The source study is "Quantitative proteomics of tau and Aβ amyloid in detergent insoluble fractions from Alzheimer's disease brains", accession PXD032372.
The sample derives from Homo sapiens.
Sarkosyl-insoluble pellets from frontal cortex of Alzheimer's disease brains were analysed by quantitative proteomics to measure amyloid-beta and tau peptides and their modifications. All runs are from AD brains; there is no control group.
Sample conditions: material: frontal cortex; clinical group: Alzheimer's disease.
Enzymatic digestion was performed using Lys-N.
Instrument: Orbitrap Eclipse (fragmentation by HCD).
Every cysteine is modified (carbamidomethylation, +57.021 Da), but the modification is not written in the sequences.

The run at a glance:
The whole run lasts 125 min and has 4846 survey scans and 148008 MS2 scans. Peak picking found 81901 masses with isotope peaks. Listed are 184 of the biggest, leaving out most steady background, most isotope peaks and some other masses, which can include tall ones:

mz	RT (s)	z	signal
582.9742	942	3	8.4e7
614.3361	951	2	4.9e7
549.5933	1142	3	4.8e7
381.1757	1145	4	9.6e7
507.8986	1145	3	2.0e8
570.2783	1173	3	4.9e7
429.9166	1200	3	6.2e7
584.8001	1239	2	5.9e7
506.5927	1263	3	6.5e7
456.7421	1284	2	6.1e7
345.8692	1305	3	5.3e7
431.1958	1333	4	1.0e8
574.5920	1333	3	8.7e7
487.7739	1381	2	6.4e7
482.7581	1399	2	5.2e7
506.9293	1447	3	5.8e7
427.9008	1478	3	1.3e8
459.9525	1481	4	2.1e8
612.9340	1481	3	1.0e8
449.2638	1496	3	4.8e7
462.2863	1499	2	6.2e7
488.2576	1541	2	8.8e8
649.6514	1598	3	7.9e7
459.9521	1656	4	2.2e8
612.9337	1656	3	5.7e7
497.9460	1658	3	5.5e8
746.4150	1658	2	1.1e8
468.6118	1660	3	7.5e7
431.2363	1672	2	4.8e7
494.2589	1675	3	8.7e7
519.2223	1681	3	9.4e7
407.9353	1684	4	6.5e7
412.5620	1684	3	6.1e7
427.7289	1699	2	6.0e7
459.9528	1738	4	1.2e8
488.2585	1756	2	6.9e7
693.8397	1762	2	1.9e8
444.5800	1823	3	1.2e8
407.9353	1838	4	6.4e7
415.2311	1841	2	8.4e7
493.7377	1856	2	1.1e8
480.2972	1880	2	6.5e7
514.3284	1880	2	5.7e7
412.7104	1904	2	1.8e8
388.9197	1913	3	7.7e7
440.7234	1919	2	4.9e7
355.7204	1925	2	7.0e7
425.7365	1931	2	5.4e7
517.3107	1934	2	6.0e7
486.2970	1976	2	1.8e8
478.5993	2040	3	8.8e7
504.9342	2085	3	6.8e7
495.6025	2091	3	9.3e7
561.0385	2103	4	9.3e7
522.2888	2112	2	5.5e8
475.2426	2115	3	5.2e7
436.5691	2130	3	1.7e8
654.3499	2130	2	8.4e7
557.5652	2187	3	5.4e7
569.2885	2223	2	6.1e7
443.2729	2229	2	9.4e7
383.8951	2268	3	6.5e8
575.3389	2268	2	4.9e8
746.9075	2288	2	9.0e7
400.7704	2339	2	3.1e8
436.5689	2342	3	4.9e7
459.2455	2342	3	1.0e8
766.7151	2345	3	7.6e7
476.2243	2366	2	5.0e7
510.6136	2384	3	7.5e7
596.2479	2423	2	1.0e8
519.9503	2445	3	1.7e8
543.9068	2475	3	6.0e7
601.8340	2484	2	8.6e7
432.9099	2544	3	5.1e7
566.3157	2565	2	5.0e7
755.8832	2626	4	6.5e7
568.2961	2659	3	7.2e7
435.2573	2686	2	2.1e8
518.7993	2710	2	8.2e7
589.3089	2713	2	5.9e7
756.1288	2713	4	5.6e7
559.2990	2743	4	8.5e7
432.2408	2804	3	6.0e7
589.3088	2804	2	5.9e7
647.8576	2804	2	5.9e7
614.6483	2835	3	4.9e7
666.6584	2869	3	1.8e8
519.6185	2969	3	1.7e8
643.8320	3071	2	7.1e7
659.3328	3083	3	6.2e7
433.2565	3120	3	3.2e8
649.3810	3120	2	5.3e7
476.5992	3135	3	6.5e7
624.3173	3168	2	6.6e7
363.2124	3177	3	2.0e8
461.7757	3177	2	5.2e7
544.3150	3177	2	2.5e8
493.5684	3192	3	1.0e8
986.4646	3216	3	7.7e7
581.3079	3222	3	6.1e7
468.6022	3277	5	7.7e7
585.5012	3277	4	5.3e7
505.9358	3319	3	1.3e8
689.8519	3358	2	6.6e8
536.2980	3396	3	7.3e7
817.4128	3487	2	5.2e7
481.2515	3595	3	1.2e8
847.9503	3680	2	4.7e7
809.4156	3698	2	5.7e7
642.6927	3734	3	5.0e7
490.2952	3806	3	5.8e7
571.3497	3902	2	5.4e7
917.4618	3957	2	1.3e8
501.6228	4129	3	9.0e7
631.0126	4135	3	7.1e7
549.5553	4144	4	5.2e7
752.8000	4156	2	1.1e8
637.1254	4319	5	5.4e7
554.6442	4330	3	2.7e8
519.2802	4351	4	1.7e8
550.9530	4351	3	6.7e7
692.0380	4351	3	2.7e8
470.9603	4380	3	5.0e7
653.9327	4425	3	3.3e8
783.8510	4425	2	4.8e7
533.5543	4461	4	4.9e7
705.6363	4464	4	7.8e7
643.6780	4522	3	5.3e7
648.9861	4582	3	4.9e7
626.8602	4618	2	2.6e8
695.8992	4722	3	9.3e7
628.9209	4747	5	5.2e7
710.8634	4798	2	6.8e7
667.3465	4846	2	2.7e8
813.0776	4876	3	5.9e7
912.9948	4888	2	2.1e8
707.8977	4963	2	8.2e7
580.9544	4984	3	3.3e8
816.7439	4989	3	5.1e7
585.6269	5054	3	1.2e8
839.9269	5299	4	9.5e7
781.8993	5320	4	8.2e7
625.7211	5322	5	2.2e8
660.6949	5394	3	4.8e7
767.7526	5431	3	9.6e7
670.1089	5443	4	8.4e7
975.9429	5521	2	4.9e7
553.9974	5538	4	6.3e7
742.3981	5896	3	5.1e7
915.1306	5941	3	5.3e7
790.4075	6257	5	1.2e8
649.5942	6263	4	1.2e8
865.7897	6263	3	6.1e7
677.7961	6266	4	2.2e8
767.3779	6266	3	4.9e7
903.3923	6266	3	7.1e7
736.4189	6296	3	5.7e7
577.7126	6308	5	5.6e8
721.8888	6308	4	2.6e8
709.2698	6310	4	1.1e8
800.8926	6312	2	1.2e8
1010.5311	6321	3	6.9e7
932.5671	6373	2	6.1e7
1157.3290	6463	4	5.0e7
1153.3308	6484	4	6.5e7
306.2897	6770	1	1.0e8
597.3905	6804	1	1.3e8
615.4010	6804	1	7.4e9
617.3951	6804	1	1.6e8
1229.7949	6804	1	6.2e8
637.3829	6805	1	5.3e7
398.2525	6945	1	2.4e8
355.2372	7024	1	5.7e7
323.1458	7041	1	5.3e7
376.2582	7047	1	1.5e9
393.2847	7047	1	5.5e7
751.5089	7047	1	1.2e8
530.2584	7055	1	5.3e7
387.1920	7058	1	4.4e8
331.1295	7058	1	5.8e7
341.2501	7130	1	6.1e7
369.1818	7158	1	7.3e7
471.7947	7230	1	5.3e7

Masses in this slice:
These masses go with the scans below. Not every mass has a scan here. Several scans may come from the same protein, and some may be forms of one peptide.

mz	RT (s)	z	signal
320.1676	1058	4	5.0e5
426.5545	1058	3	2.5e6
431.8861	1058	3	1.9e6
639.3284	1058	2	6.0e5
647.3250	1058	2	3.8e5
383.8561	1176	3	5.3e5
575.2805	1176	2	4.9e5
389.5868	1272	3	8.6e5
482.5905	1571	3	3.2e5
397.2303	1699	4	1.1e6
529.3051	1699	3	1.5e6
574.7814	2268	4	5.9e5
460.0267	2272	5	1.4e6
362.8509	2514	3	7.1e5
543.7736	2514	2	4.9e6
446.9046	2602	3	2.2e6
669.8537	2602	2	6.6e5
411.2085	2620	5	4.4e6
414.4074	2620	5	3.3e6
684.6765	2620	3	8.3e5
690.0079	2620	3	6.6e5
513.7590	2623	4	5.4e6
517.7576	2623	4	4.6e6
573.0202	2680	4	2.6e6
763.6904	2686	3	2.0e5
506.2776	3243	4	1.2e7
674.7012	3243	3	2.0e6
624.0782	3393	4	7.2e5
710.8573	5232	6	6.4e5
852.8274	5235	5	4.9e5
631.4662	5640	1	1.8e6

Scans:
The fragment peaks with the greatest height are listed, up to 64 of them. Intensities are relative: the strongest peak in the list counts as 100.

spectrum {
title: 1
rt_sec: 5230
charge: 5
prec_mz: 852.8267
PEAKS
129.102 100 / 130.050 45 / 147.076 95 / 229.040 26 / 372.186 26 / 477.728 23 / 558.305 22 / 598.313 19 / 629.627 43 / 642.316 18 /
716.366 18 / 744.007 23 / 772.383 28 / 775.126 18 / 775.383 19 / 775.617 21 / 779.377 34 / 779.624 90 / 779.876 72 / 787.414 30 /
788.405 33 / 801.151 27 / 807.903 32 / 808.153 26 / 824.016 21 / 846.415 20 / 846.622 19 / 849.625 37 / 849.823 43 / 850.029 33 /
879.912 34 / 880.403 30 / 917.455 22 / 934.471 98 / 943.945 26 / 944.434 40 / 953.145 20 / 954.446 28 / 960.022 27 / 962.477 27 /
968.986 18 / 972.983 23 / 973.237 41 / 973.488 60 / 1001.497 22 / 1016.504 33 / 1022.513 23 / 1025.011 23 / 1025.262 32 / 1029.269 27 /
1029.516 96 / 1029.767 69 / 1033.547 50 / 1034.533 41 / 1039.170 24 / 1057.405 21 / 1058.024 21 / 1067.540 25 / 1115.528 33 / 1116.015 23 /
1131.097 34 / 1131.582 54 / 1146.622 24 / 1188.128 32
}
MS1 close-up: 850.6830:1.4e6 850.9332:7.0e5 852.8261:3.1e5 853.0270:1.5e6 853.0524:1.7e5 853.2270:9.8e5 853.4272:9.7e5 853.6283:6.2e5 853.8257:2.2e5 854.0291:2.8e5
Interpreted peaks:
| m/z | ion |
|---|---|
| 147.076 | y1 |
| 372.186 | y3 |
| 716.366 | y6 |
| 787.414 | y7 |
| 934.471 | y8 |
| 1033.547 | y9 |
| 1146.622 | y10 |
| 1131.097 | y19^2+ |
| 1022.513 | y26^3+ |
| 558.305 | b5 |
| 954.446 | b9 |
| 477.728 | b9^2+ |
| 1067.540 | b10 |
| 598.313 | b11^2+ |
| 879.912 | b16^2+ |
| 943.945 | b17^2+ |
| 629.627 | b17^3+ |
| 1115.528 | b20^2+ |
| 744.007 | b20^3+ |
| 130.050 | y1-17 |
| 917.455 | y8-17 |
| 1016.504 | y9-17 |
Top candidate: KACVVHGSDLKDMTSEQLDDILKYHTEIVFARTSPQQ - probable, 90%

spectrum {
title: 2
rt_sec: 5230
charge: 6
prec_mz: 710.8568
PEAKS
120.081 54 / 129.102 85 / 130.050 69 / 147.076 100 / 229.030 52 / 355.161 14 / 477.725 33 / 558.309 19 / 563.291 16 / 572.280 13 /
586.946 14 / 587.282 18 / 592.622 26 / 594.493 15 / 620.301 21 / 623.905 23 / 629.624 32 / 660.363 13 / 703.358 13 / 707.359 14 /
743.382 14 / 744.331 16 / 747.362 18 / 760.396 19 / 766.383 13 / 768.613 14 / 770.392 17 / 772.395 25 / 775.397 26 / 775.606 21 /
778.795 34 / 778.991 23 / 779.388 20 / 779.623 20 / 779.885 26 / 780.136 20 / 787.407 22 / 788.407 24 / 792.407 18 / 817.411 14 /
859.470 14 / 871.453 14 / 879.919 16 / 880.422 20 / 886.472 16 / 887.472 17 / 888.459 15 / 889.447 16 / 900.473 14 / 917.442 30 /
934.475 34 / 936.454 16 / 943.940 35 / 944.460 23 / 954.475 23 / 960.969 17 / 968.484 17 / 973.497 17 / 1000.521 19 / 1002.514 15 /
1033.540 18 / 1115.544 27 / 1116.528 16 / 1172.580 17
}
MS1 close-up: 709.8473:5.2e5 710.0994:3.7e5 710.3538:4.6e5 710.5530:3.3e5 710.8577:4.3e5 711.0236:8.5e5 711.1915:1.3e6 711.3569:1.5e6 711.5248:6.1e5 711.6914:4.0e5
Same neutral mass as scan 1, in a different charge state and at about the same time. Shared peaks include that scan's b9^2+, b16^2+, b17^2+, b17^3+, y1, y7, y8 and y9.
Interpreted peaks:
| m/z | ion |
|---|---|
| 147.076 | y1 |
| 787.407 | y7 |
| 934.475 | y8 |
| 1033.540 | y9 |
| 558.309 | b5 |
| 477.725 | b9^2+ |
| 879.919 | b16^2+ |
| 586.946 | b16^3+ |
| 943.940 | b17^2+ |
| 629.624 | b17^3+ |
| 130.050 | y1-17 |
| 355.161 | y3-17 |
| 770.392 | y7-17 |
| 917.442 | y8-17 |
| 936.454 | b9-18 |
| 120.081 | immonium F |
| 587.282 | b16^3+ M+1 |
| 880.422 | b16^2+ M+1 |
Top candidate: KACVVHGSDLKDMTSEQLDDILKYHTEIVFARTSPQQ - possible, 60%

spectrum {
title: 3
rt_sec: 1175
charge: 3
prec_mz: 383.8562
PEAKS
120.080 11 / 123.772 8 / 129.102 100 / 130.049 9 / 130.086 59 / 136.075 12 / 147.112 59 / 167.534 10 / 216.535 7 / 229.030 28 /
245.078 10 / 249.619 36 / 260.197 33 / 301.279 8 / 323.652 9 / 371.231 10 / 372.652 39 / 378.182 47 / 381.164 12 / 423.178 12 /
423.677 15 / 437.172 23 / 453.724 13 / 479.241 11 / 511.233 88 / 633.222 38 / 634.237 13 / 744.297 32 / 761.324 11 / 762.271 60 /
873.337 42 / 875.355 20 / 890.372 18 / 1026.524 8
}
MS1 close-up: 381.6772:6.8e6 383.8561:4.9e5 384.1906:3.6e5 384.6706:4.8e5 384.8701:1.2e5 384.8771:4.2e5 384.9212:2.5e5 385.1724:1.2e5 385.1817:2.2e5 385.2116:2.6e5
Interpreted peaks:
| m/z | ion |
|---|---|
| 147.112 | y1 |
| 260.197 | y2 |
| 453.724 | y7^2+ |
| 511.233 | y8^2+ |
| 323.652 | b5^2+ |
| 761.324 | b6 |
| 381.164 | b6^2+ |
| 890.372 | b7 |
| 129.102 | y1-18 |
| 130.086 | y1-17 |
| 371.231 | y3-18 |
| 249.619 | b4-17^2+ |
| 744.297 | b6-17 |
| 372.652 | b6-17^2+ |
| 873.337 | b7-17 |
| 437.172 | b7-17^2+ |
| 378.182 | parent-17^3+ |
| 245.078 | internal DE |
Top candidate: KDRDMDELK - confident, 99%

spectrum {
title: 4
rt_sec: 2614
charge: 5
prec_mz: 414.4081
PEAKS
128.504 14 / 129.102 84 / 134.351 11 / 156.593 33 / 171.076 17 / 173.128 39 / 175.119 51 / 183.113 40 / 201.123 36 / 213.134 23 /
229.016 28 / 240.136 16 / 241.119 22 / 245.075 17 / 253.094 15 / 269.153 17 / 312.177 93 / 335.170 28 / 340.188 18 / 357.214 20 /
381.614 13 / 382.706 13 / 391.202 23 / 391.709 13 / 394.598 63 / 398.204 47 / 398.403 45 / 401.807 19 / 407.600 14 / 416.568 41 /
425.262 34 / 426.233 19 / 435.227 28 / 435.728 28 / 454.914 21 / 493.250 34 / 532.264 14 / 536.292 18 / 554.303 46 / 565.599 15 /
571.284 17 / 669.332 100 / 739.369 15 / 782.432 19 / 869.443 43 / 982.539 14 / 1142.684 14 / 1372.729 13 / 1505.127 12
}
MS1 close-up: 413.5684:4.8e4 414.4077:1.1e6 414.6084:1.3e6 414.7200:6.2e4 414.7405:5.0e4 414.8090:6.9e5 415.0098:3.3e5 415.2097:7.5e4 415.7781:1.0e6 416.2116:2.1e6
Interpreted peaks:
| m/z | ion |
|---|---|
| 175.119 | y1 |
| 312.177 | y2 |
| 156.593 | y2^2+ |
| 425.262 | y3 |
| 213.134 | y3^2+ |
| 554.303 | y4 |
| 669.332 | y5 |
| 335.170 | y5^2+ |
| 391.709 | y6^2+ |
| 869.443 | y7 |
| 435.227 | y7^2+ |
| 982.539 | y8 |
| 416.568 | y10^3+ |
| 454.914 | y11^3+ |
| 739.369 | y12^2+ |
| 493.250 | y12^3+ |
| 571.284 | y14^3+ |
| 357.214 | b3 |
| 536.292 | y4-18 |
| 382.706 | y6-18^2+ |
| 240.136 | b2-18 |
| 241.119 | b2-17 |
| 340.188 | b3-17 |
| 426.233 | b4-18 |
| 173.128 | internal LS-28 |
| 183.113 | internal LS-18 |
| 201.123 | internal LS |
| 245.075 | internal DE |
| 253.094 | internal DH |
| 435.728 | y7^2+ M+1 |
Top candidate: KEVSM(ox)DDHKLSLDELHR - confident, 99%

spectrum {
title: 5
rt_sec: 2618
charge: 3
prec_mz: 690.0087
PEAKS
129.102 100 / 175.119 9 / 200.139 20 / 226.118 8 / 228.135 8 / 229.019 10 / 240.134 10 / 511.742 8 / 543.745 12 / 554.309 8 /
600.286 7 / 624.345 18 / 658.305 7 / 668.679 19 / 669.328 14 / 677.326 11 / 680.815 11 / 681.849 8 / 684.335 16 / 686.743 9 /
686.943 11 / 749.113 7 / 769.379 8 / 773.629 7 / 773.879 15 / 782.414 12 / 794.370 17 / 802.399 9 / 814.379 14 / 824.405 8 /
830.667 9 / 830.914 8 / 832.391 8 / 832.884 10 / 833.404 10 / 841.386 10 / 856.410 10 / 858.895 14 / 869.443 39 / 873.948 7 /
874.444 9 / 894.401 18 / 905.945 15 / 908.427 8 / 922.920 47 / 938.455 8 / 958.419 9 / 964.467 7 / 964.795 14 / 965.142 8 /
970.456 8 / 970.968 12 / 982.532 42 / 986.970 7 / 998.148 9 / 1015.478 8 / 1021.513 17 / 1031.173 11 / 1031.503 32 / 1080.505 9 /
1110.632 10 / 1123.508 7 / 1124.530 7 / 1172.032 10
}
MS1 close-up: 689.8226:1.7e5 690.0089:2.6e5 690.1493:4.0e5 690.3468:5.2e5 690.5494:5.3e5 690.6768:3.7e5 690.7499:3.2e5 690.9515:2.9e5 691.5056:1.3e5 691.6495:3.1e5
Same neutral mass as scan 4, at another charge and at about the same time. Recurring here: scan 4's y1, y4, y5, y7 and y8.
Interpreted peaks:
| m/z | ion |
|---|---|
| 175.119 | y1 |
| 554.309 | y4 |
| 669.328 | y5 |
| 782.414 | y6 |
| 869.443 | y7 |
| 982.532 | y8 |
| 1110.632 | y9 |
| 624.345 | y10^2+ |
| 681.849 | y11^2+ |
| 856.410 | y14^2+ |
| 905.945 | y15^2+ |
| 970.456 | y16^2+ |
| 543.745 | b9^2+ |
| 600.286 | b10^2+ |
| 824.405 | y14-64^2+ |
| 240.134 | b2-18 |
| 938.455 | b16-18^2+ |
| 668.679 | parent-64^3+ |
| 684.335 | parent-17^3+ |
Top candidate: KEVSM(ox)DDHKLSLDELHR - confident, 99%

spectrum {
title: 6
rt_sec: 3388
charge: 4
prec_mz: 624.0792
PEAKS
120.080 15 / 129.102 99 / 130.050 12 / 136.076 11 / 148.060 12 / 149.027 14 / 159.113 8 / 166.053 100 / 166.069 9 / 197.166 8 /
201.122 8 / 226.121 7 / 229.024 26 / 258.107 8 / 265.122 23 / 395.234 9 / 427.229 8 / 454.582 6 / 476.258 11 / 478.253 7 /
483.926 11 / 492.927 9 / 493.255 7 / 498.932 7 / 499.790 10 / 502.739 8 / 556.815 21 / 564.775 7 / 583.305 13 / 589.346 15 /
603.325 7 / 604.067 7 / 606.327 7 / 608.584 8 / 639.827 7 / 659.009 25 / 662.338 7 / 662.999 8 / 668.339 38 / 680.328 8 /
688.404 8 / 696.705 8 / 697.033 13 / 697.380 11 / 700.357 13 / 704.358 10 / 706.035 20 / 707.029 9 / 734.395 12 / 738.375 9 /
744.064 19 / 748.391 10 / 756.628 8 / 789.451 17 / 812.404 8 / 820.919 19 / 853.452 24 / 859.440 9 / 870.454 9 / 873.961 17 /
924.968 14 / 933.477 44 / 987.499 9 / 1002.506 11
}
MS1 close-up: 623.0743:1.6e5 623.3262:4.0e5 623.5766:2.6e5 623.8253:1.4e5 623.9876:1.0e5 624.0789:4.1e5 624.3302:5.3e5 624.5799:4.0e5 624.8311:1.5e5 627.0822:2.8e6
Interpreted peaks:
| m/z | ion |
|---|---|
| 166.053 | y1 |
| 265.122 | y2 |
| 853.452 | y7 |
| 427.229 | y7^2+ |
| 812.404 | y14^2+ |
| 499.790 | b8^2+ |
| 556.815 | b9^2+ |
| 820.919 | b14^2+ |
| 933.477 | b16^2+ |
| 668.339 | b17^3+ |
| 706.035 | b18^3+ |
| 201.122 | y2-64 |
| 395.234 | y7-64^2+ |
| 924.968 | b16-17^2+ |
| 476.258 | internal PQHL |
| 589.346 | internal PQHLL |
| 136.076 | immonium Y |
Top candidate: KYQLSIHKNPNTSEPQHLLVM(ox) - probable, 90%

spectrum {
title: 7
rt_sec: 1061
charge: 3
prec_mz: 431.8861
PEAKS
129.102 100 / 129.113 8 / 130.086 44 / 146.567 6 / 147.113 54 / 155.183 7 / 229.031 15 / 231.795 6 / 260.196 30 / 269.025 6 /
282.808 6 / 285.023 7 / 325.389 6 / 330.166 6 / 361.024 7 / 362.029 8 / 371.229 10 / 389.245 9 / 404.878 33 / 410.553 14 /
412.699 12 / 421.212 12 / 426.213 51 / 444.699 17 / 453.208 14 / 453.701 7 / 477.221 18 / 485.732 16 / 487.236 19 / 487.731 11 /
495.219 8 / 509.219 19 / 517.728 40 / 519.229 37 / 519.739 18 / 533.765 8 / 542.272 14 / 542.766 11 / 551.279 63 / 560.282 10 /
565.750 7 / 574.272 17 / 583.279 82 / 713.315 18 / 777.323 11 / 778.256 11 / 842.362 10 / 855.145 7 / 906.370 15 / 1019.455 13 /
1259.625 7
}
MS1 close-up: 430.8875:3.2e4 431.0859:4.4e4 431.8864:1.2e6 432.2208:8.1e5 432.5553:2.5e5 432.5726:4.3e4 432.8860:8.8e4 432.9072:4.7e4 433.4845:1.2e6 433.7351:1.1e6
Against scan 3, the neutral mass is about 144.09 Da heavier. Recurring here: that scan's y1 and y2. Shifted by that mass, divided by the ion's charge: scan 3's b6^2+ to 453.208 (b7^2+ here), y8^2+ to 583.279 (y9^2+ here).
Interpreted peaks:
| m/z | ion |
|---|---|
| 147.113 | y1 |
| 260.196 | y2 |
| 519.229 | y8^2+ |
| 583.279 | y9^2+ |
| 129.102 | b2^2+ |
| 453.208 | b7^2+ |
| 517.728 | b8^2+ |
| 574.272 | b9^2+ |
| 130.086 | y1-17 |
| 371.229 | y3-18 |
| 487.236 | y4-17 |
| 1019.455 | y8-18 |
| 551.279 | y9-64^2+ |
| 444.699 | b7-17^2+ |
| 509.219 | b8-17^2+ |
| 410.553 | parent-64^3+ |
| 426.213 | parent-17^3+ |
| 129.113 | immonium R |
Top candidate: KKDRDM(ox)DELK - confident, 99%

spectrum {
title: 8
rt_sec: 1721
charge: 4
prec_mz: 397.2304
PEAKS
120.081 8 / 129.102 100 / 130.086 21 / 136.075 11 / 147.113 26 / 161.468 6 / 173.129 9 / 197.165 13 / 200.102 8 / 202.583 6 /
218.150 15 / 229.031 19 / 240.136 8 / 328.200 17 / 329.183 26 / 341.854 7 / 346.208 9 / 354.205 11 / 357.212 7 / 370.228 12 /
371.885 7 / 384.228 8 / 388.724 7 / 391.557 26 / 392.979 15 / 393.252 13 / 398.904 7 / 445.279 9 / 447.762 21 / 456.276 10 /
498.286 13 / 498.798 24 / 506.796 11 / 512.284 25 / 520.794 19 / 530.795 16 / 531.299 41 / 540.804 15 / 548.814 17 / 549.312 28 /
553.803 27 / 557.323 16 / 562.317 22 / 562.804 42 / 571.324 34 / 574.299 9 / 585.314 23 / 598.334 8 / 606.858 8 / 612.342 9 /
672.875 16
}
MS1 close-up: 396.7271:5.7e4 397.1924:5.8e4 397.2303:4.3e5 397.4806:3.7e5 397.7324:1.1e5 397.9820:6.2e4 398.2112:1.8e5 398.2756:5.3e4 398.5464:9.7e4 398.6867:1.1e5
Interpreted peaks:
| m/z | ion |
|---|---|
| 147.113 | y1 |
| 218.150 | y2 |
| 346.208 | y3 |
| 445.279 | y4 |
| 456.276 | b7^2+ |
| 520.794 | b8^2+ |
| 571.324 | b9^2+ |
| 129.102 | y1-18 |
| 130.086 | y1-17 |
| 328.200 | y3-18 |
| 329.183 | y3-17 |
| 447.762 | b7-17^2+ |
| 512.284 | b8-17^2+ |
| 562.317 | b9-18^2+ |
| 562.804 | b9-17^2+ |
| 612.342 | b10-17^2+ |
| 392.979 | parent-17^4+ |
Top candidate: KRLDRLEETVQAK - confident, 99%

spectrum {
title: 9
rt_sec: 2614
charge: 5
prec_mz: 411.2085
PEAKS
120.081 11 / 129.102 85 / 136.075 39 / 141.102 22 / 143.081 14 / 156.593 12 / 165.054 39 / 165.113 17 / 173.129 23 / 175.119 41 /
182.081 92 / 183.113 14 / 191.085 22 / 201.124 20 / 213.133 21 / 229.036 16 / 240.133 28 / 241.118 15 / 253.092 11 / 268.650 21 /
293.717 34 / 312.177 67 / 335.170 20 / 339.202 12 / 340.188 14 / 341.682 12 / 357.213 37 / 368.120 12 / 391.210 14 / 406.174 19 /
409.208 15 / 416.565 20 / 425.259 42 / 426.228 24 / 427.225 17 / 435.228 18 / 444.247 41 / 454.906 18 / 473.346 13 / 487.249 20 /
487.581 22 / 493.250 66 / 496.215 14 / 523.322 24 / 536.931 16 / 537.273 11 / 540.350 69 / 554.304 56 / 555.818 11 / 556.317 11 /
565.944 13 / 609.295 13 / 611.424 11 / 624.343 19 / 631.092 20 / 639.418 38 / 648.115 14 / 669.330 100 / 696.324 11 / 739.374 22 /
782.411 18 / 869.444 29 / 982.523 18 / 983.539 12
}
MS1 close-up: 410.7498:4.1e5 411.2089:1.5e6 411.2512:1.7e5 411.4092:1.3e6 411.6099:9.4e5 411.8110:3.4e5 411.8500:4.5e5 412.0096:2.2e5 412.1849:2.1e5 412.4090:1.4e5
Compared with scan 4, this peptide measures about 16.00 Da lighter. Recurring here: that scan's y5^2+, y7, y7^2+, y8, y10^3+, y11^3+, y12^2+ and y12^3+. Shifted by that mass, divided by the ion's charge: scan 4's y14^3+ to 565.944.
Interpreted peaks:
| m/z | ion |
|---|---|
| 175.119 | y1 |
| 312.177 | y2 |
| 156.593 | y2^2+ |
| 425.259 | y3 |
| 213.133 | y3^2+ |
| 554.304 | y4 |
| 669.330 | y5 |
| 335.170 | y5^2+ |
| 782.411 | y6 |
| 869.444 | y7 |
| 435.228 | y7^2+ |
| 982.523 | y8 |
| 555.818 | y9^2+ |
| 624.343 | y10^2+ |
| 416.565 | y10^3+ |
| 454.906 | y11^3+ |
| 739.374 | y12^2+ |
| 493.250 | y12^3+ |
| 536.931 | y13^3+ |
| 565.944 | y14^3+ |
| 357.213 | b3 |
| 444.247 | b4 |
| 537.273 | y4-17 |
| 268.650 | y4-18^2+ |
| 240.133 | b2-18 |
| 241.118 | b2-17 |
| 339.202 | b3-18 |
| 340.188 | b3-17 |
| 426.228 | b4-18 |
| 427.225 | b4-17 |
| 173.129 | internal LS-28 |
| 183.113 | internal LS-18 |
| 201.124 | internal LS |
| 253.092 | internal DH |
| 368.120 | internal DDH |
| 496.215 | internal DDHK |
| 556.317 | y9^2+ M+1 |
Top candidate: KEVSMDDHKLSLDELHR - confident, 99%

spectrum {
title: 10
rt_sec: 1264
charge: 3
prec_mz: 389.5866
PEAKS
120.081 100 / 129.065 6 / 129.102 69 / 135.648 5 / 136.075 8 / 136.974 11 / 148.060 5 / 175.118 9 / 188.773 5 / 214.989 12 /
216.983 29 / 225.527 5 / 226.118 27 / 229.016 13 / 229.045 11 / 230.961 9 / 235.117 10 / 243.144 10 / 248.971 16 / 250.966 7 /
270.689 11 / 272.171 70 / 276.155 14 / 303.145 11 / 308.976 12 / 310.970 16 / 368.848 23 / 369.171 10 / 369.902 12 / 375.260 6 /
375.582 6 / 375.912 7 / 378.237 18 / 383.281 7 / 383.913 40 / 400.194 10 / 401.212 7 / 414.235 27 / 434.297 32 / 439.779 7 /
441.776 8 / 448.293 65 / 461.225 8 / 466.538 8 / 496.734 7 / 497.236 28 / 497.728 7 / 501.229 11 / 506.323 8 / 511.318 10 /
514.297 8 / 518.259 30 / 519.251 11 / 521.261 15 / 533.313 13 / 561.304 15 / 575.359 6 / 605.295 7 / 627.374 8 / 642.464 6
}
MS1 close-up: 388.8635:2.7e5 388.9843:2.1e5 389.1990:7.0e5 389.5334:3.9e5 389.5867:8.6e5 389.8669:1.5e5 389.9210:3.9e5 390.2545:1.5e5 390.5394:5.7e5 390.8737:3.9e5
Interpreted peaks:
| m/z | ion |
|---|---|
| 175.118 | y1 |
| 272.171 | y2 |
| 401.212 | y3 |
| 514.297 | y4 |
| 627.374 | y5 |
| 441.776 | y7^2+ |
| 270.689 | b4^2+ |
| 448.293 | b7^2+ |
| 511.318 | y8-17^2+ |
| 375.260 | b6-17^2+ |
| 439.779 | b7-17^2+ |
| 383.913 | parent-17^3+ |
Top candidate: KRVRIIEPR - confident, 99%

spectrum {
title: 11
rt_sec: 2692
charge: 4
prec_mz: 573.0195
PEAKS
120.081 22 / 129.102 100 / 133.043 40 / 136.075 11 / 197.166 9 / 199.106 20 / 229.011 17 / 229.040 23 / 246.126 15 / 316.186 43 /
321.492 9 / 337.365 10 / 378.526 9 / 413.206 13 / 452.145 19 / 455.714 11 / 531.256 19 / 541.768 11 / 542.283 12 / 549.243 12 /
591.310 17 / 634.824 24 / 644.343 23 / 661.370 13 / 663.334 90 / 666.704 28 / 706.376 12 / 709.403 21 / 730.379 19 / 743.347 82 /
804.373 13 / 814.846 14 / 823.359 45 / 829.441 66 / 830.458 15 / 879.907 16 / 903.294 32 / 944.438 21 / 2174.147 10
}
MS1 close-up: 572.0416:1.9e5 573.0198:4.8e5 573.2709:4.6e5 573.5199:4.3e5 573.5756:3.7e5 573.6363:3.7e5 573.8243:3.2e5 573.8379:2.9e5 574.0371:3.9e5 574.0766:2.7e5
Interpreted peaks:
| m/z | ion |
|---|---|
| 413.206 | y6^2+ |
| 541.768 | y8^2+ |
| 591.310 | y9^2+ |
| 634.824 | y10^2+ |
| 663.334 | y11^2+ |
| 743.347 | y12^2+ |
| 823.359 | y13^2+ |
| 549.243 | y13^3+ |
| 879.907 | y14^2+ |
| 944.438 | y15^2+ |
| 531.256 | b4 |
| 644.343 | b5 |
| 804.373 | b6 |
| 814.846 | y13-17^2+ |
| 133.043 | immonium C(cam) |
| 136.075 | immonium Y |
Top candidate: KCIELCCGSVKEMRERYA - confident, 99%

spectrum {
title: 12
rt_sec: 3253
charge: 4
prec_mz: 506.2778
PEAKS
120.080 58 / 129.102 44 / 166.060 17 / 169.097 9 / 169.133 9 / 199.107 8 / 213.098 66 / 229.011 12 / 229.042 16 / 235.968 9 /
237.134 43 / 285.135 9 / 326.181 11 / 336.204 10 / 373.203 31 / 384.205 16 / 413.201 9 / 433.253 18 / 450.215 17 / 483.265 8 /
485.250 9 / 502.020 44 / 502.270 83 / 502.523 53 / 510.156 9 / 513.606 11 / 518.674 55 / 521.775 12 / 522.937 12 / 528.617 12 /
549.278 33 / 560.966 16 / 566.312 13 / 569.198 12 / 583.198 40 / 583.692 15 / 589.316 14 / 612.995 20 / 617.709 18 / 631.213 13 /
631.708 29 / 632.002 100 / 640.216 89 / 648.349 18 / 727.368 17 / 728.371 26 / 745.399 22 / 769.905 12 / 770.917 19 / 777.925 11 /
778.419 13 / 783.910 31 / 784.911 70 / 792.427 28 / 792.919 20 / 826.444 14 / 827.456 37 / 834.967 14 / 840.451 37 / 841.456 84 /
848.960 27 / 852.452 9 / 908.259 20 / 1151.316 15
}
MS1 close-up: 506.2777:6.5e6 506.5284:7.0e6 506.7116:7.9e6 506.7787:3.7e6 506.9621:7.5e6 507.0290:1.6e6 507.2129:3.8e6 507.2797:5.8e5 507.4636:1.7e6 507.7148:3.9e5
Interpreted peaks:
| m/z | ion |
|---|---|
| 213.098 | y2 |
| 326.181 | y3 |
| 521.775 | y9^2+ |
| 589.316 | y15^3+ |
| 612.995 | y16^3+ |
| 632.002 | y17^3+ |
| 792.427 | b14^2+ |
| 528.617 | b14^3+ |
| 848.960 | b15^2+ |
| 566.312 | b15^3+ |
| 169.097 | b2-17 |
| 120.080 | b3-18^2+ |
| 336.204 | b4-18 |
| 727.368 | b13-17^2+ |
| 783.910 | b14-17^2+ |
| 840.451 | b15-17^2+ |
| 502.020 | parent-17^4+ |
| 502.270 | parent-17^4+ M+1 |
| 502.523 | parent-17^4+ M+2 |
Top candidate: KGAPERILDRCSSILLHG - probable, 90%

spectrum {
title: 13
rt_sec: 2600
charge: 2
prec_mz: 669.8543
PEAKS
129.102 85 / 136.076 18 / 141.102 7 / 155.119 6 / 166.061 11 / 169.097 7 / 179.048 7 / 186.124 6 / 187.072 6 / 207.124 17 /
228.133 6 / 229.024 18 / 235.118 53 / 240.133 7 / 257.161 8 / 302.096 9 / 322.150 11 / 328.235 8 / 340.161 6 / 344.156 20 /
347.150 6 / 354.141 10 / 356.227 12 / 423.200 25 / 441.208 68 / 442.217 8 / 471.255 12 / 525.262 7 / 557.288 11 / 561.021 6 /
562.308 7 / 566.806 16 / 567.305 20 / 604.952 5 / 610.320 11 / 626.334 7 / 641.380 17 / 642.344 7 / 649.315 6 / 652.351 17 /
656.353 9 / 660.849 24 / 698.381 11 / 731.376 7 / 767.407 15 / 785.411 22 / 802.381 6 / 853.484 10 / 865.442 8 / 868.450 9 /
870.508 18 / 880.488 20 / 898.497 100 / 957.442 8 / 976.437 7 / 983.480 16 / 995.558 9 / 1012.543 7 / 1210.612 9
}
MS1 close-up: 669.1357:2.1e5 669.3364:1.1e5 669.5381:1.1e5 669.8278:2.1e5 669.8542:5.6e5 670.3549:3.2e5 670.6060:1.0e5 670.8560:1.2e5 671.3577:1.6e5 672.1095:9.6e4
Interpreted peaks:
| m/z | ion |
|---|---|
| 344.156 | y3 |
| 441.208 | y4 |
| 868.450 | y9 |
| 983.480 | y10 |
| 1210.612 | y13 |
| 186.124 | b2 |
| 257.161 | b3 |
| 356.227 | b4 |
| 471.255 | b5 |
| 698.381 | b8 |
| 785.411 | b9 |
| 898.497 | b10 |
| 995.558 | b11 |
| 566.806 | b12^2+ |
| 610.320 | b13^2+ |
| 423.200 | y4-18 |
| 169.097 | b2-17 |
| 240.133 | b3-17 |
| 767.407 | b9-18 |
| 880.488 | b10-18 |
| 328.235 | a4 |
| 870.508 | a10 |
| 660.849 | parent-18^2+ |
| 207.124 | internal PH-28 |
| 228.133 | internal GAV |
| 235.118 | internal PH |
| 322.150 | internal PHS |
| 567.305 | b12^2+ M+1 |
Top candidate: KGAVDGGLSIPHST - confident, 99%

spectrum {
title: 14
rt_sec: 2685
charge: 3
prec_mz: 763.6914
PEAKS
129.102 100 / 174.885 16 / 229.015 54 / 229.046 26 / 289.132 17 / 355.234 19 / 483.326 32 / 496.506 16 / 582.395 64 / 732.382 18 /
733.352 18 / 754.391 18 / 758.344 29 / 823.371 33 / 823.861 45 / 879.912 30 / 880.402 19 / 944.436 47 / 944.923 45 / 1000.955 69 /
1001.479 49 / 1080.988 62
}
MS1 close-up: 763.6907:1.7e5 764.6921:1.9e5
The same neutral mass as scan 11, in a different charge state and at about the same time. Shared peaks include scan 11's y13^2+, y14^2+ and y15^2+.
Interpreted peaks:
| m/z | ion |
|---|---|
| 823.371 | y13^2+ |
| 879.912 | y14^2+ |
| 944.436 | y15^2+ |
| 1000.955 | y16^2+ |
| 1080.988 | y17^2+ |
| 289.132 | b2 |
Top candidate: KCIELCCGSVKEMRERYA - probable, 90%

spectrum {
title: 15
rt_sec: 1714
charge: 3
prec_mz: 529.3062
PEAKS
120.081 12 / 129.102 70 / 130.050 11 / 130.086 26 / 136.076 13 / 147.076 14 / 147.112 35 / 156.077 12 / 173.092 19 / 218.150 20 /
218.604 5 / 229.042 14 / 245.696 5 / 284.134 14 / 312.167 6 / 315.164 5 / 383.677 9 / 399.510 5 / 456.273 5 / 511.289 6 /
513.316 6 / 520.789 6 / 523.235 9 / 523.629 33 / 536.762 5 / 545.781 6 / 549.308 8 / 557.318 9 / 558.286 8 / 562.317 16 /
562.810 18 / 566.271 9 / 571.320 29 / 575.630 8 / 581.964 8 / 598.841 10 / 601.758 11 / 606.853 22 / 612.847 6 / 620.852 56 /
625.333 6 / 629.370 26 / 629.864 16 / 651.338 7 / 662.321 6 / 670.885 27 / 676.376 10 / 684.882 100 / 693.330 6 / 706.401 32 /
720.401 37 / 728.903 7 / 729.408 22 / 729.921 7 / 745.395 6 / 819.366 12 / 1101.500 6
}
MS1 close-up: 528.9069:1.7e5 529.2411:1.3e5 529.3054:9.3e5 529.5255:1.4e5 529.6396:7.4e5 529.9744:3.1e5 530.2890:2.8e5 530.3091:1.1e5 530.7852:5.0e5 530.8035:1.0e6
The same neutral mass as scan 8, at another charge and at about the same time. Recurring here: that scan's b7^2+, b9^2+, y1 and y2.
Interpreted peaks:
| m/z | ion |
|---|---|
| 147.112 | y1 |
| 218.150 | y2 |
| 729.408 | y12^2+ |
| 513.316 | b4 |
| 456.273 | b7^2+ |
| 571.320 | b9^2+ |
| 620.852 | b10^2+ |
| 684.882 | b11^2+ |
| 720.401 | b12^2+ |
| 129.102 | y1-18 |
| 130.086 | y1-17 |
| 562.317 | b9-18^2+ |
| 562.810 | b9-17^2+ |
| 523.629 | parent-17^3+ |
Top candidate: KRLDRLEETVQAK - confident, 99%

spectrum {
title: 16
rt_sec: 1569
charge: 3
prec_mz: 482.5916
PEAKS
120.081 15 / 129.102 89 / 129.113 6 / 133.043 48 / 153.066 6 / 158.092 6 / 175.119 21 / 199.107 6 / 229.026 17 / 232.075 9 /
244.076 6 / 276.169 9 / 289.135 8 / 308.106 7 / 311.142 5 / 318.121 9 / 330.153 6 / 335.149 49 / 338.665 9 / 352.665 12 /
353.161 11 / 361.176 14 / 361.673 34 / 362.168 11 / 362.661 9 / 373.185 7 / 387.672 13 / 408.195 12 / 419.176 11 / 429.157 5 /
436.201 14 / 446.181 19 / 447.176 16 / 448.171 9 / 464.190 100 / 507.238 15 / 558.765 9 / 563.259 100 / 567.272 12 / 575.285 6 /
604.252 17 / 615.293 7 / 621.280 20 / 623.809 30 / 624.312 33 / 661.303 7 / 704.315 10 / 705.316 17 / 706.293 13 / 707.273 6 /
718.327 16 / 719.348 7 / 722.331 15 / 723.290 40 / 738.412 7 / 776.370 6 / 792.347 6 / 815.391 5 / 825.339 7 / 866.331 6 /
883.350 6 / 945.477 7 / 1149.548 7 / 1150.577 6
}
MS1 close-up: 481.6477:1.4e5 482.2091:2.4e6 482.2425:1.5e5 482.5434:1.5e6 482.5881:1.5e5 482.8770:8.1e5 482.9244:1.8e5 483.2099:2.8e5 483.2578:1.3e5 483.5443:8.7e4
Interpreted peaks:
| m/z | ion |
|---|---|
| 621.280 | y5 |
| 311.142 | y5^2+ |
| 718.327 | y6 |
| 815.391 | y7 |
| 408.195 | y7^2+ |
| 129.102 | b2^2+ |
| 604.252 | y5-17 |
| 120.081 | immonium F |
Top candidate: KKLFNPPEESEK - unlikely, 35%

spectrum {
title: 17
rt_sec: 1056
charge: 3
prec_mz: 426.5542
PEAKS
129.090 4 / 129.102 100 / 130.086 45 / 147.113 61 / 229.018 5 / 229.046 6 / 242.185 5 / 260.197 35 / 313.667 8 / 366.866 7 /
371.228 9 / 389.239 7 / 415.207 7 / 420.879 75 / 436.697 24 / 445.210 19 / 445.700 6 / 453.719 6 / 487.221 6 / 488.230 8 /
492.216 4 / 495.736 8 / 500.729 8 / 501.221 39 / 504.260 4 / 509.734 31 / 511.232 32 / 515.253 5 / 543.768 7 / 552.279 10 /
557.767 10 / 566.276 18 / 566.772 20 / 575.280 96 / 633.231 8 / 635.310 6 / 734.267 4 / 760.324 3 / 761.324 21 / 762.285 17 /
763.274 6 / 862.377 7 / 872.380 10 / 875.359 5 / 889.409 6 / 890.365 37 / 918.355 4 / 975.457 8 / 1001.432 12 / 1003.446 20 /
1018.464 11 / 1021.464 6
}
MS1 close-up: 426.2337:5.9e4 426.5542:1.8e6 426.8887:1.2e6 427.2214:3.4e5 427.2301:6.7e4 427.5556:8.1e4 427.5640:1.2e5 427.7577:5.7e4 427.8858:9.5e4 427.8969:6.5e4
Compared with scan 7, this peptide measures about 16.00 Da lighter. The peaks in common include scan 7's b2^2+, y1 and y2. Shifted by that mass, divided by the ion's charge: that scan's b7^2+ to 445.210, b8^2+ to 509.734, b9^2+ to 566.276, y8^2+ to 511.232, y9^2+ to 575.280.
Interpreted peaks:
| m/z | ion |
|---|---|
| 147.113 | y1 |
| 260.197 | y2 |
| 389.239 | y3 |
| 504.260 | y4 |
| 635.310 | y5 |
| 453.719 | y7^2+ |
| 1021.464 | y8 |
| 511.232 | y8^2+ |
| 575.280 | y9^2+ |
| 129.102 | b2^2+ |
| 889.409 | b7 |
| 445.210 | b7^2+ |
| 1018.464 | b8 |
| 509.734 | b8^2+ |
| 566.276 | b9^2+ |
| 130.086 | y1-17 |
| 242.185 | y2-18 |
| 371.228 | y3-18 |
| 1003.446 | y8-18 |
| 566.772 | y9-17^2+ |
| 313.667 | b5-17^2+ |
| 436.697 | b7-17^2+ |
| 1001.432 | b8-17 |
| 500.729 | b8-18^2+ |
| 501.221 | b8-17^2+ |
| 557.767 | b9-17^2+ |
| 420.879 | parent-17^3+ |
| 515.253 | internal KDRD |
Top candidate: KKDRDMDELK - confident, 99%

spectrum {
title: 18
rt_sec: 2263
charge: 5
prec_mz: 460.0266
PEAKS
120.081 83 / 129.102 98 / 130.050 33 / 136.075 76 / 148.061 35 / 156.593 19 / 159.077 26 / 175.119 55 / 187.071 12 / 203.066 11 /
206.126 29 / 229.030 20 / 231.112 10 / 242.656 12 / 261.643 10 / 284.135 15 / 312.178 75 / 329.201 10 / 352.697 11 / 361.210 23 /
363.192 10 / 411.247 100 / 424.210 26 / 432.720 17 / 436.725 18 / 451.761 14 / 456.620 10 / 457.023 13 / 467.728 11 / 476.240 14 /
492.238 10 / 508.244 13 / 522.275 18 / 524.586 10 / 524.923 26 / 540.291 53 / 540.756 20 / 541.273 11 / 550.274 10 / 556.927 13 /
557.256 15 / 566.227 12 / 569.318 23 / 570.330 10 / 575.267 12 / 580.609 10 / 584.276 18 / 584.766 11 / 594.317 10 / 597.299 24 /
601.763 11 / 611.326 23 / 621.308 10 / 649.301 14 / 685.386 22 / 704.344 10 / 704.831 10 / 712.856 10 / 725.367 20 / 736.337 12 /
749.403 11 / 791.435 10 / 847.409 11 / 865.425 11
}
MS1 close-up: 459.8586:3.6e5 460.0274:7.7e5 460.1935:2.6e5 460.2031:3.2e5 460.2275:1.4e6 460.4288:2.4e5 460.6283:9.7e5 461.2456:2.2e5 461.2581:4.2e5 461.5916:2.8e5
Interpreted peaks:
| m/z | ion |
|---|---|
| 175.119 | y1 |
| 312.178 | y2 |
| 156.593 | y2^2+ |
| 411.247 | y3 |
| 206.126 | y3^2+ |
| 540.291 | y4 |
| 611.326 | y5 |
| 725.367 | y6 |
| 363.192 | y6^2+ |
| 436.725 | y7^2+ |
| 749.403 | b6 |
| 432.720 | b7^2+ |
| 476.240 | b8^2+ |
| 540.756 | b9^2+ |
| 584.276 | b10^2+ |
| 712.856 | b12^2+ |
| 524.586 | b13^3+ |
| 522.275 | y4-18 |
| 261.643 | y4-18^2+ |
| 492.238 | y8-18^2+ |
| 569.318 | b5-17 |
| 847.409 | b7-17 |
| 424.210 | b7-17^2+ |
| 467.728 | b8-17^2+ |
| 575.267 | b10-18^2+ |
| 704.344 | b12-17^2+ |
| 456.620 | parent-17^5+ |
| 203.066 | internal DS |
| 120.081 | immonium F |
| 136.075 | immonium Y |
Top candidate: KRFPGYDSESKEFNAEVHR - confident, 99%

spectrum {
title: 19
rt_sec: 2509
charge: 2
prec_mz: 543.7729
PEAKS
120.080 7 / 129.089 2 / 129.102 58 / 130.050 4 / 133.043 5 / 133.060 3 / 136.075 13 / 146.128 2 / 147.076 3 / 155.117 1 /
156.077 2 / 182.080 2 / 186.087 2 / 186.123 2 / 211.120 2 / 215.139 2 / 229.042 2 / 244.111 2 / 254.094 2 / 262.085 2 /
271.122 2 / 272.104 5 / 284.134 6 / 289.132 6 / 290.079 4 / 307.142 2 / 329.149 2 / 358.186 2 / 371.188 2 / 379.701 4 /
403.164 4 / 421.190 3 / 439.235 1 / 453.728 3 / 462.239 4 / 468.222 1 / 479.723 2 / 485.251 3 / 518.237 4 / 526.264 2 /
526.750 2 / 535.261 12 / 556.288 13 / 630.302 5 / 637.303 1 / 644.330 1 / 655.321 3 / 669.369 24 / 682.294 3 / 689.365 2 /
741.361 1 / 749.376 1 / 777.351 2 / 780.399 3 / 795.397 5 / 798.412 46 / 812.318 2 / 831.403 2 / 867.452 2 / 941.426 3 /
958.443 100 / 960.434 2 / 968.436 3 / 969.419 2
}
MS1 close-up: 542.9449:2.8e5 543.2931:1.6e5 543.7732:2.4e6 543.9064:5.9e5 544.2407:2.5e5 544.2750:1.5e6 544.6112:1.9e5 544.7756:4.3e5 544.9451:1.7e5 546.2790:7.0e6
Interpreted peaks:
| m/z | ion |
|---|---|
| 182.080 | y1 |
| 329.149 | y2 |
| 485.251 | y3 |
| 556.288 | y4 |
| 669.369 | y5 |
| 798.412 | y6 |
| 958.443 | y7 |
| 479.723 | y7^2+ |
| 289.132 | b2 |
| 379.701 | b6^2+ |
| 468.222 | y3-17 |
| 780.399 | y6-18 |
| 941.426 | y7-17 |
| 271.122 | b2-18 |
| 272.104 | b2-17 |
| 741.361 | b6-17 |
| 371.188 | b6-17^2+ |
| 535.261 | parent-17^2+ |
| 262.085 | internal CE-28 |
| 290.079 | internal CE |
| 403.164 | internal CEI |
| 120.080 | immonium F |
| 133.043 | immonium C(cam) |
| 136.075 | immonium Y |
Top candidate: KCEIARFY - confident, 99%

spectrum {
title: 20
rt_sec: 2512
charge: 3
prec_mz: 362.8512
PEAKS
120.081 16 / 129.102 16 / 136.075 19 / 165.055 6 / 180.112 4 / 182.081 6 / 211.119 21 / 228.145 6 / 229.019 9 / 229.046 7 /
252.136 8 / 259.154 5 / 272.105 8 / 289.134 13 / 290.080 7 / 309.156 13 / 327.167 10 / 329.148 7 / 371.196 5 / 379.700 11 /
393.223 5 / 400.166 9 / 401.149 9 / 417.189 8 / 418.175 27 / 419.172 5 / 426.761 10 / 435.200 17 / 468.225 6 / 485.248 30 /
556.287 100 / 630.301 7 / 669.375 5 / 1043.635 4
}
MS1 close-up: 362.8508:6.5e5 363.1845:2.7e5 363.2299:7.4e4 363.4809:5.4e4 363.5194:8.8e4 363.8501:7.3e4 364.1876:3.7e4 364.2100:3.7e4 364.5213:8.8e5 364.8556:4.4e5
The same neutral mass as scan 19, in a different charge state and at about the same time. Recurring here: scan 19's b2, b6^2+, y1, y2, y3, y4 and y5.
Interpreted peaks:
| m/z | ion |
|---|---|
| 182.081 | y1 |
| 329.148 | y2 |
| 485.248 | y3 |
| 556.287 | y4 |
| 669.375 | y5 |
| 289.134 | b2 |
| 418.175 | b3 |
| 379.700 | b6^2+ |
| 468.225 | y3-17 |
| 272.105 | b2-17 |
| 400.166 | b3-18 |
| 401.149 | b3-17 |
| 371.196 | b6-17^2+ |
| 228.145 | internal AR |
| 290.080 | internal CE |
| 120.081 | immonium F |
| 136.075 | immonium Y |
Top candidate: KCEIARFY - confident, 99%

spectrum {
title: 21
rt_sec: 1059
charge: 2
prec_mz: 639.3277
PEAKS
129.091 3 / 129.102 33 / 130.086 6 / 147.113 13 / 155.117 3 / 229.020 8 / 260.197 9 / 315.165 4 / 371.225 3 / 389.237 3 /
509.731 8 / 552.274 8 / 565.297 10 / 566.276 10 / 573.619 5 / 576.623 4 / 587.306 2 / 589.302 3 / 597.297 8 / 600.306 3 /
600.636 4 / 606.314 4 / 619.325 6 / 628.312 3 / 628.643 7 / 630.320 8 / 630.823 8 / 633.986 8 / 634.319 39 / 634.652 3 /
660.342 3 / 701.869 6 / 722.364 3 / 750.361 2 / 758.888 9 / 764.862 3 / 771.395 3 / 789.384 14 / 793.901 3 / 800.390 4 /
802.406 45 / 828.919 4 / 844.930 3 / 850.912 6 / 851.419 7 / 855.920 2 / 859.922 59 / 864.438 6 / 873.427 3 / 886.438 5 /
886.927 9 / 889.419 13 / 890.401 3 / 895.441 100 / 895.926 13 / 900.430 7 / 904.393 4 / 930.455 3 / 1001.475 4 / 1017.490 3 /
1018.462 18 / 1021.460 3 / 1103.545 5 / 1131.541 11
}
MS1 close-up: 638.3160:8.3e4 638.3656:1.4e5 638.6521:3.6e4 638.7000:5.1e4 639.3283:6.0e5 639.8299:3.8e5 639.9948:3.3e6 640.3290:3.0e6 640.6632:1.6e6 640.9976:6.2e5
The same neutral mass as scan 17, at another charge and at about the same time. Recurring here: that scan's b7, b8, b8^2+, b9^2+, y1, y2, y3 and y8.
Interpreted peaks:
| m/z | ion |
|---|---|
| 147.113 | y1 |
| 260.197 | y2 |
| 389.237 | y3 |
| 1021.460 | y8 |
| 889.419 | b7 |
| 1018.462 | b8 |
| 509.731 | b8^2+ |
| 1131.541 | b9 |
| 566.276 | b9^2+ |
| 129.102 | y1-18 |
| 130.086 | y1-17 |
| 371.225 | y3-18 |
| 1103.545 | a9 |
| 630.320 | parent-18^2+ |
| 630.823 | parent-18^2+ M+1 |
Top candidate: KKDRDMDELK - probable, 90%

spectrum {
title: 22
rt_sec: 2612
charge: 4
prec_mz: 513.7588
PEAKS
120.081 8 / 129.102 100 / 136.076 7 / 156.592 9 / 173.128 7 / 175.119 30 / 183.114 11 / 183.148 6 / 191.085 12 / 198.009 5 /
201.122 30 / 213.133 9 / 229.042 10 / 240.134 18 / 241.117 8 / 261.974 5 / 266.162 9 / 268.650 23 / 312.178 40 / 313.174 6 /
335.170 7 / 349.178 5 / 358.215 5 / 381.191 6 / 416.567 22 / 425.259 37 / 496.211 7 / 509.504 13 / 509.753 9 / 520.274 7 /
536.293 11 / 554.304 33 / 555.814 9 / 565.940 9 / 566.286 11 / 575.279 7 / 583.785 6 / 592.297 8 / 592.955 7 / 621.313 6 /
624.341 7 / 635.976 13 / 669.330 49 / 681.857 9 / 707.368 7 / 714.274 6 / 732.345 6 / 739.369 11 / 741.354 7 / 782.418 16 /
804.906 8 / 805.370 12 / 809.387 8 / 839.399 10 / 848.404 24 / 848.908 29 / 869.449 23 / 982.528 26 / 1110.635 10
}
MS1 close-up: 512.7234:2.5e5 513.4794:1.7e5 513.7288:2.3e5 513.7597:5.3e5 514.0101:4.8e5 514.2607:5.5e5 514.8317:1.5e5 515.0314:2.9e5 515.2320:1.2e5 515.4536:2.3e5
The same neutral mass as scan 9, in a different charge state and at about the same time. Shared peaks include scan 9's y6, y7, y8, y9^2+, y10^2+, y10^3+, y12^2+ and y14^3+.
Interpreted peaks:
| m/z | ion |
|---|---|
| 175.119 | y1 |
| 312.178 | y2 |
| 156.592 | y2^2+ |
| 425.259 | y3 |
| 213.133 | y3^2+ |
| 554.304 | y4 |
| 669.330 | y5 |
| 335.170 | y5^2+ |
| 782.418 | y6 |
| 869.449 | y7 |
| 982.528 | y8 |
| 1110.635 | y9 |
| 555.814 | y9^2+ |
| 624.341 | y10^2+ |
| 416.567 | y10^3+ |
| 681.857 | y11^2+ |
| 739.369 | y12^2+ |
| 804.906 | y13^2+ |
| 848.404 | y14^2+ |
| 565.940 | y14^3+ |
| 575.279 | b5 |
| 592.297 | b10^2+ |
| 536.293 | y4-18 |
| 268.650 | y4-18^2+ |
| 839.399 | y14-18^2+ |
| 240.134 | b2-18 |
| 241.117 | b2-17 |
| 583.785 | b10-17^2+ |
| 741.354 | b13-17^2+ |
| 805.370 | b14-18^2+ |
| 509.504 | parent-17^4+ |
| 173.128 | internal LS-28 |
| 183.114 | internal LS-18 |
| 201.122 | internal LS |
| 266.162 | internal HK |
| 496.211 | internal DDHK |
| 509.753 | parent-17^4+ M+1 |
| 848.908 | y14^2+ M+1 |
Top candidate: KEVSMDDHKLSLDELHR - confident, 99%

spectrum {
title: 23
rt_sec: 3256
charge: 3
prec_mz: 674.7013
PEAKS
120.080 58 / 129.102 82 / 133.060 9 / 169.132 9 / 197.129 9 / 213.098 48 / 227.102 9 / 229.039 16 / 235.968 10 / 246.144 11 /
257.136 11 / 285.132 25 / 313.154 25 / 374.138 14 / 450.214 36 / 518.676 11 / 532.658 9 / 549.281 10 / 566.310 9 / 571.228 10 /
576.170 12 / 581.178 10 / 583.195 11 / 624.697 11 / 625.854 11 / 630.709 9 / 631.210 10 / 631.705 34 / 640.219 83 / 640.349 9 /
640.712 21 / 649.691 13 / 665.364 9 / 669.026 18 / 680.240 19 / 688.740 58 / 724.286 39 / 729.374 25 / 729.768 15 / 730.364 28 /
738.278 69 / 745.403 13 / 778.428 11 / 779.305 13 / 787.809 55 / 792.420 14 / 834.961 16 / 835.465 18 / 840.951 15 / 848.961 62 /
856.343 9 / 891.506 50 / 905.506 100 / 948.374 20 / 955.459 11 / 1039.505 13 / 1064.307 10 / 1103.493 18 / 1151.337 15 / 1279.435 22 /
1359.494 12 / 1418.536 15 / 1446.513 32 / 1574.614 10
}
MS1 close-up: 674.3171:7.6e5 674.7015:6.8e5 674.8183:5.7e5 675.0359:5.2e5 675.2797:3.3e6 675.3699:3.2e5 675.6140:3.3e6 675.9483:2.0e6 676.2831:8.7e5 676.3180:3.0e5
The same neutral mass as scan 12, at another charge and at about the same time. The peaks in common include scan 12's b14^2+, b15^2+ and y2.
Interpreted peaks:
| m/z | ion |
|---|---|
| 213.098 | y2 |
| 792.420 | b14^2+ |
| 848.961 | b15^2+ |
| 905.506 | b16^2+ |
| 120.080 | b3-18^2+ |
| 669.026 | parent-17^3+ |
Top candidate: KGAPERILDRCSSILLHG - possible, 60%

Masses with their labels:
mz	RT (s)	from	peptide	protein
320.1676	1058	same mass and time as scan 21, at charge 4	KKDRDMDELK	ATP1A1
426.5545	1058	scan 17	KKDRDMDELK	ATP1A1
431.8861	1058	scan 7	KKDRDM(ox)DELK	ATP1A1
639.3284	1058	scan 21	KKDRDMDELK	ATP1A1
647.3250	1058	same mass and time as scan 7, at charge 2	KKDRDM(ox)DELK	ATP1A1
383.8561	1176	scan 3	KDRDMDELK	ATP1A1
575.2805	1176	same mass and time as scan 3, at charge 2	KDRDMDELK	ATP1A1
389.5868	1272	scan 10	KRVRIIEPR	CORO1A
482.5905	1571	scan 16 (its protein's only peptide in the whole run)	KKLFNPPEESEK (only a guess)	CMC2, if the peptide is right (rests on one peptide)
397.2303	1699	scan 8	KRLDRLEETVQAK	CORO1A
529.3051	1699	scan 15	KRLDRLEETVQAK	CORO1A
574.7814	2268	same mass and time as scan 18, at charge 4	KRFPGYDSESKEFNAEVHR	RPL5
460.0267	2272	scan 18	KRFPGYDSESKEFNAEVHR	RPL5
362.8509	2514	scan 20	KCEIARFY	CORO1A (or a close relative)
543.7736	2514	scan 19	KCEIARFY	CORO1A (or a close relative)
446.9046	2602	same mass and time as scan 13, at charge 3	KGAVDGGLSIPHST	RPL5
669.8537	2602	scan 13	KGAVDGGLSIPHST	RPL5
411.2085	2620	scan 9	KEVSMDDHKLSLDELHR	ATP1A1
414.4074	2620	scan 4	KEVSM(ox)DDHKLSLDELHR	ATP1A1
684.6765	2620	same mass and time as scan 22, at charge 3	KEVSMDDHKLSLDELHR	ATP1A1
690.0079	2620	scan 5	KEVSM(ox)DDHKLSLDELHR	ATP1A1
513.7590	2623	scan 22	KEVSMDDHKLSLDELHR	ATP1A1
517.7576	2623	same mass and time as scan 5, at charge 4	KEVSM(ox)DDHKLSLDELHR	ATP1A1
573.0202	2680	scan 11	KCIELCCGSVKEMRERYA	ATP1A1
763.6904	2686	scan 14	KCIELCCGSVKEMRERYA	ATP1A1
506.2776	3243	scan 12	KGAPERILDRCSSILLHG	ATP1A1
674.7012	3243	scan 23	KGAPERILDRCSSILLHG (uncertain)	ATP1A1, if the peptide is right
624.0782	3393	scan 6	KYQLSIHKNPNTSEPQHLLVM(ox)	ATP1A1
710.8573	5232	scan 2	KACVVHGSDLKDMTSEQLDDILKYHTEIVFARTSPQQ (uncertain)	ATP1A1, if the peptide is right
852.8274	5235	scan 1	KACVVHGSDLKDMTSEQLDDILKYHTEIVFARTSPQQ	ATP1A1
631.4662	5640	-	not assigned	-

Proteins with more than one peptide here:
- Scans 1, 3, 4, 5, 6, 7, 9, 11, 12, 14, 17, 21 and 22: 7 peptides of Sodium/potassium-transporting ATPase subunit alpha-1 (ATP1A1, P05023). These scans cover residues 27-53, 458-475, 487-525 and 661-697 of its 1023 residues. Scans 2 and 23 may belong here too.
- Scans 8, 10, 15, 19 and 20: 3 peptides of Coronin-1A (CORO1A, P31146). These scans cover residues 198-206, 331-338 and 449-461 of its 461 residues. 1 of the peptides could also come from a close relative.
- Scans 13 and 18: 2 peptides of Large ribosomal subunit protein uL18 (RPL5, P46777). These scans cover residues 164-196 of its 297 residues.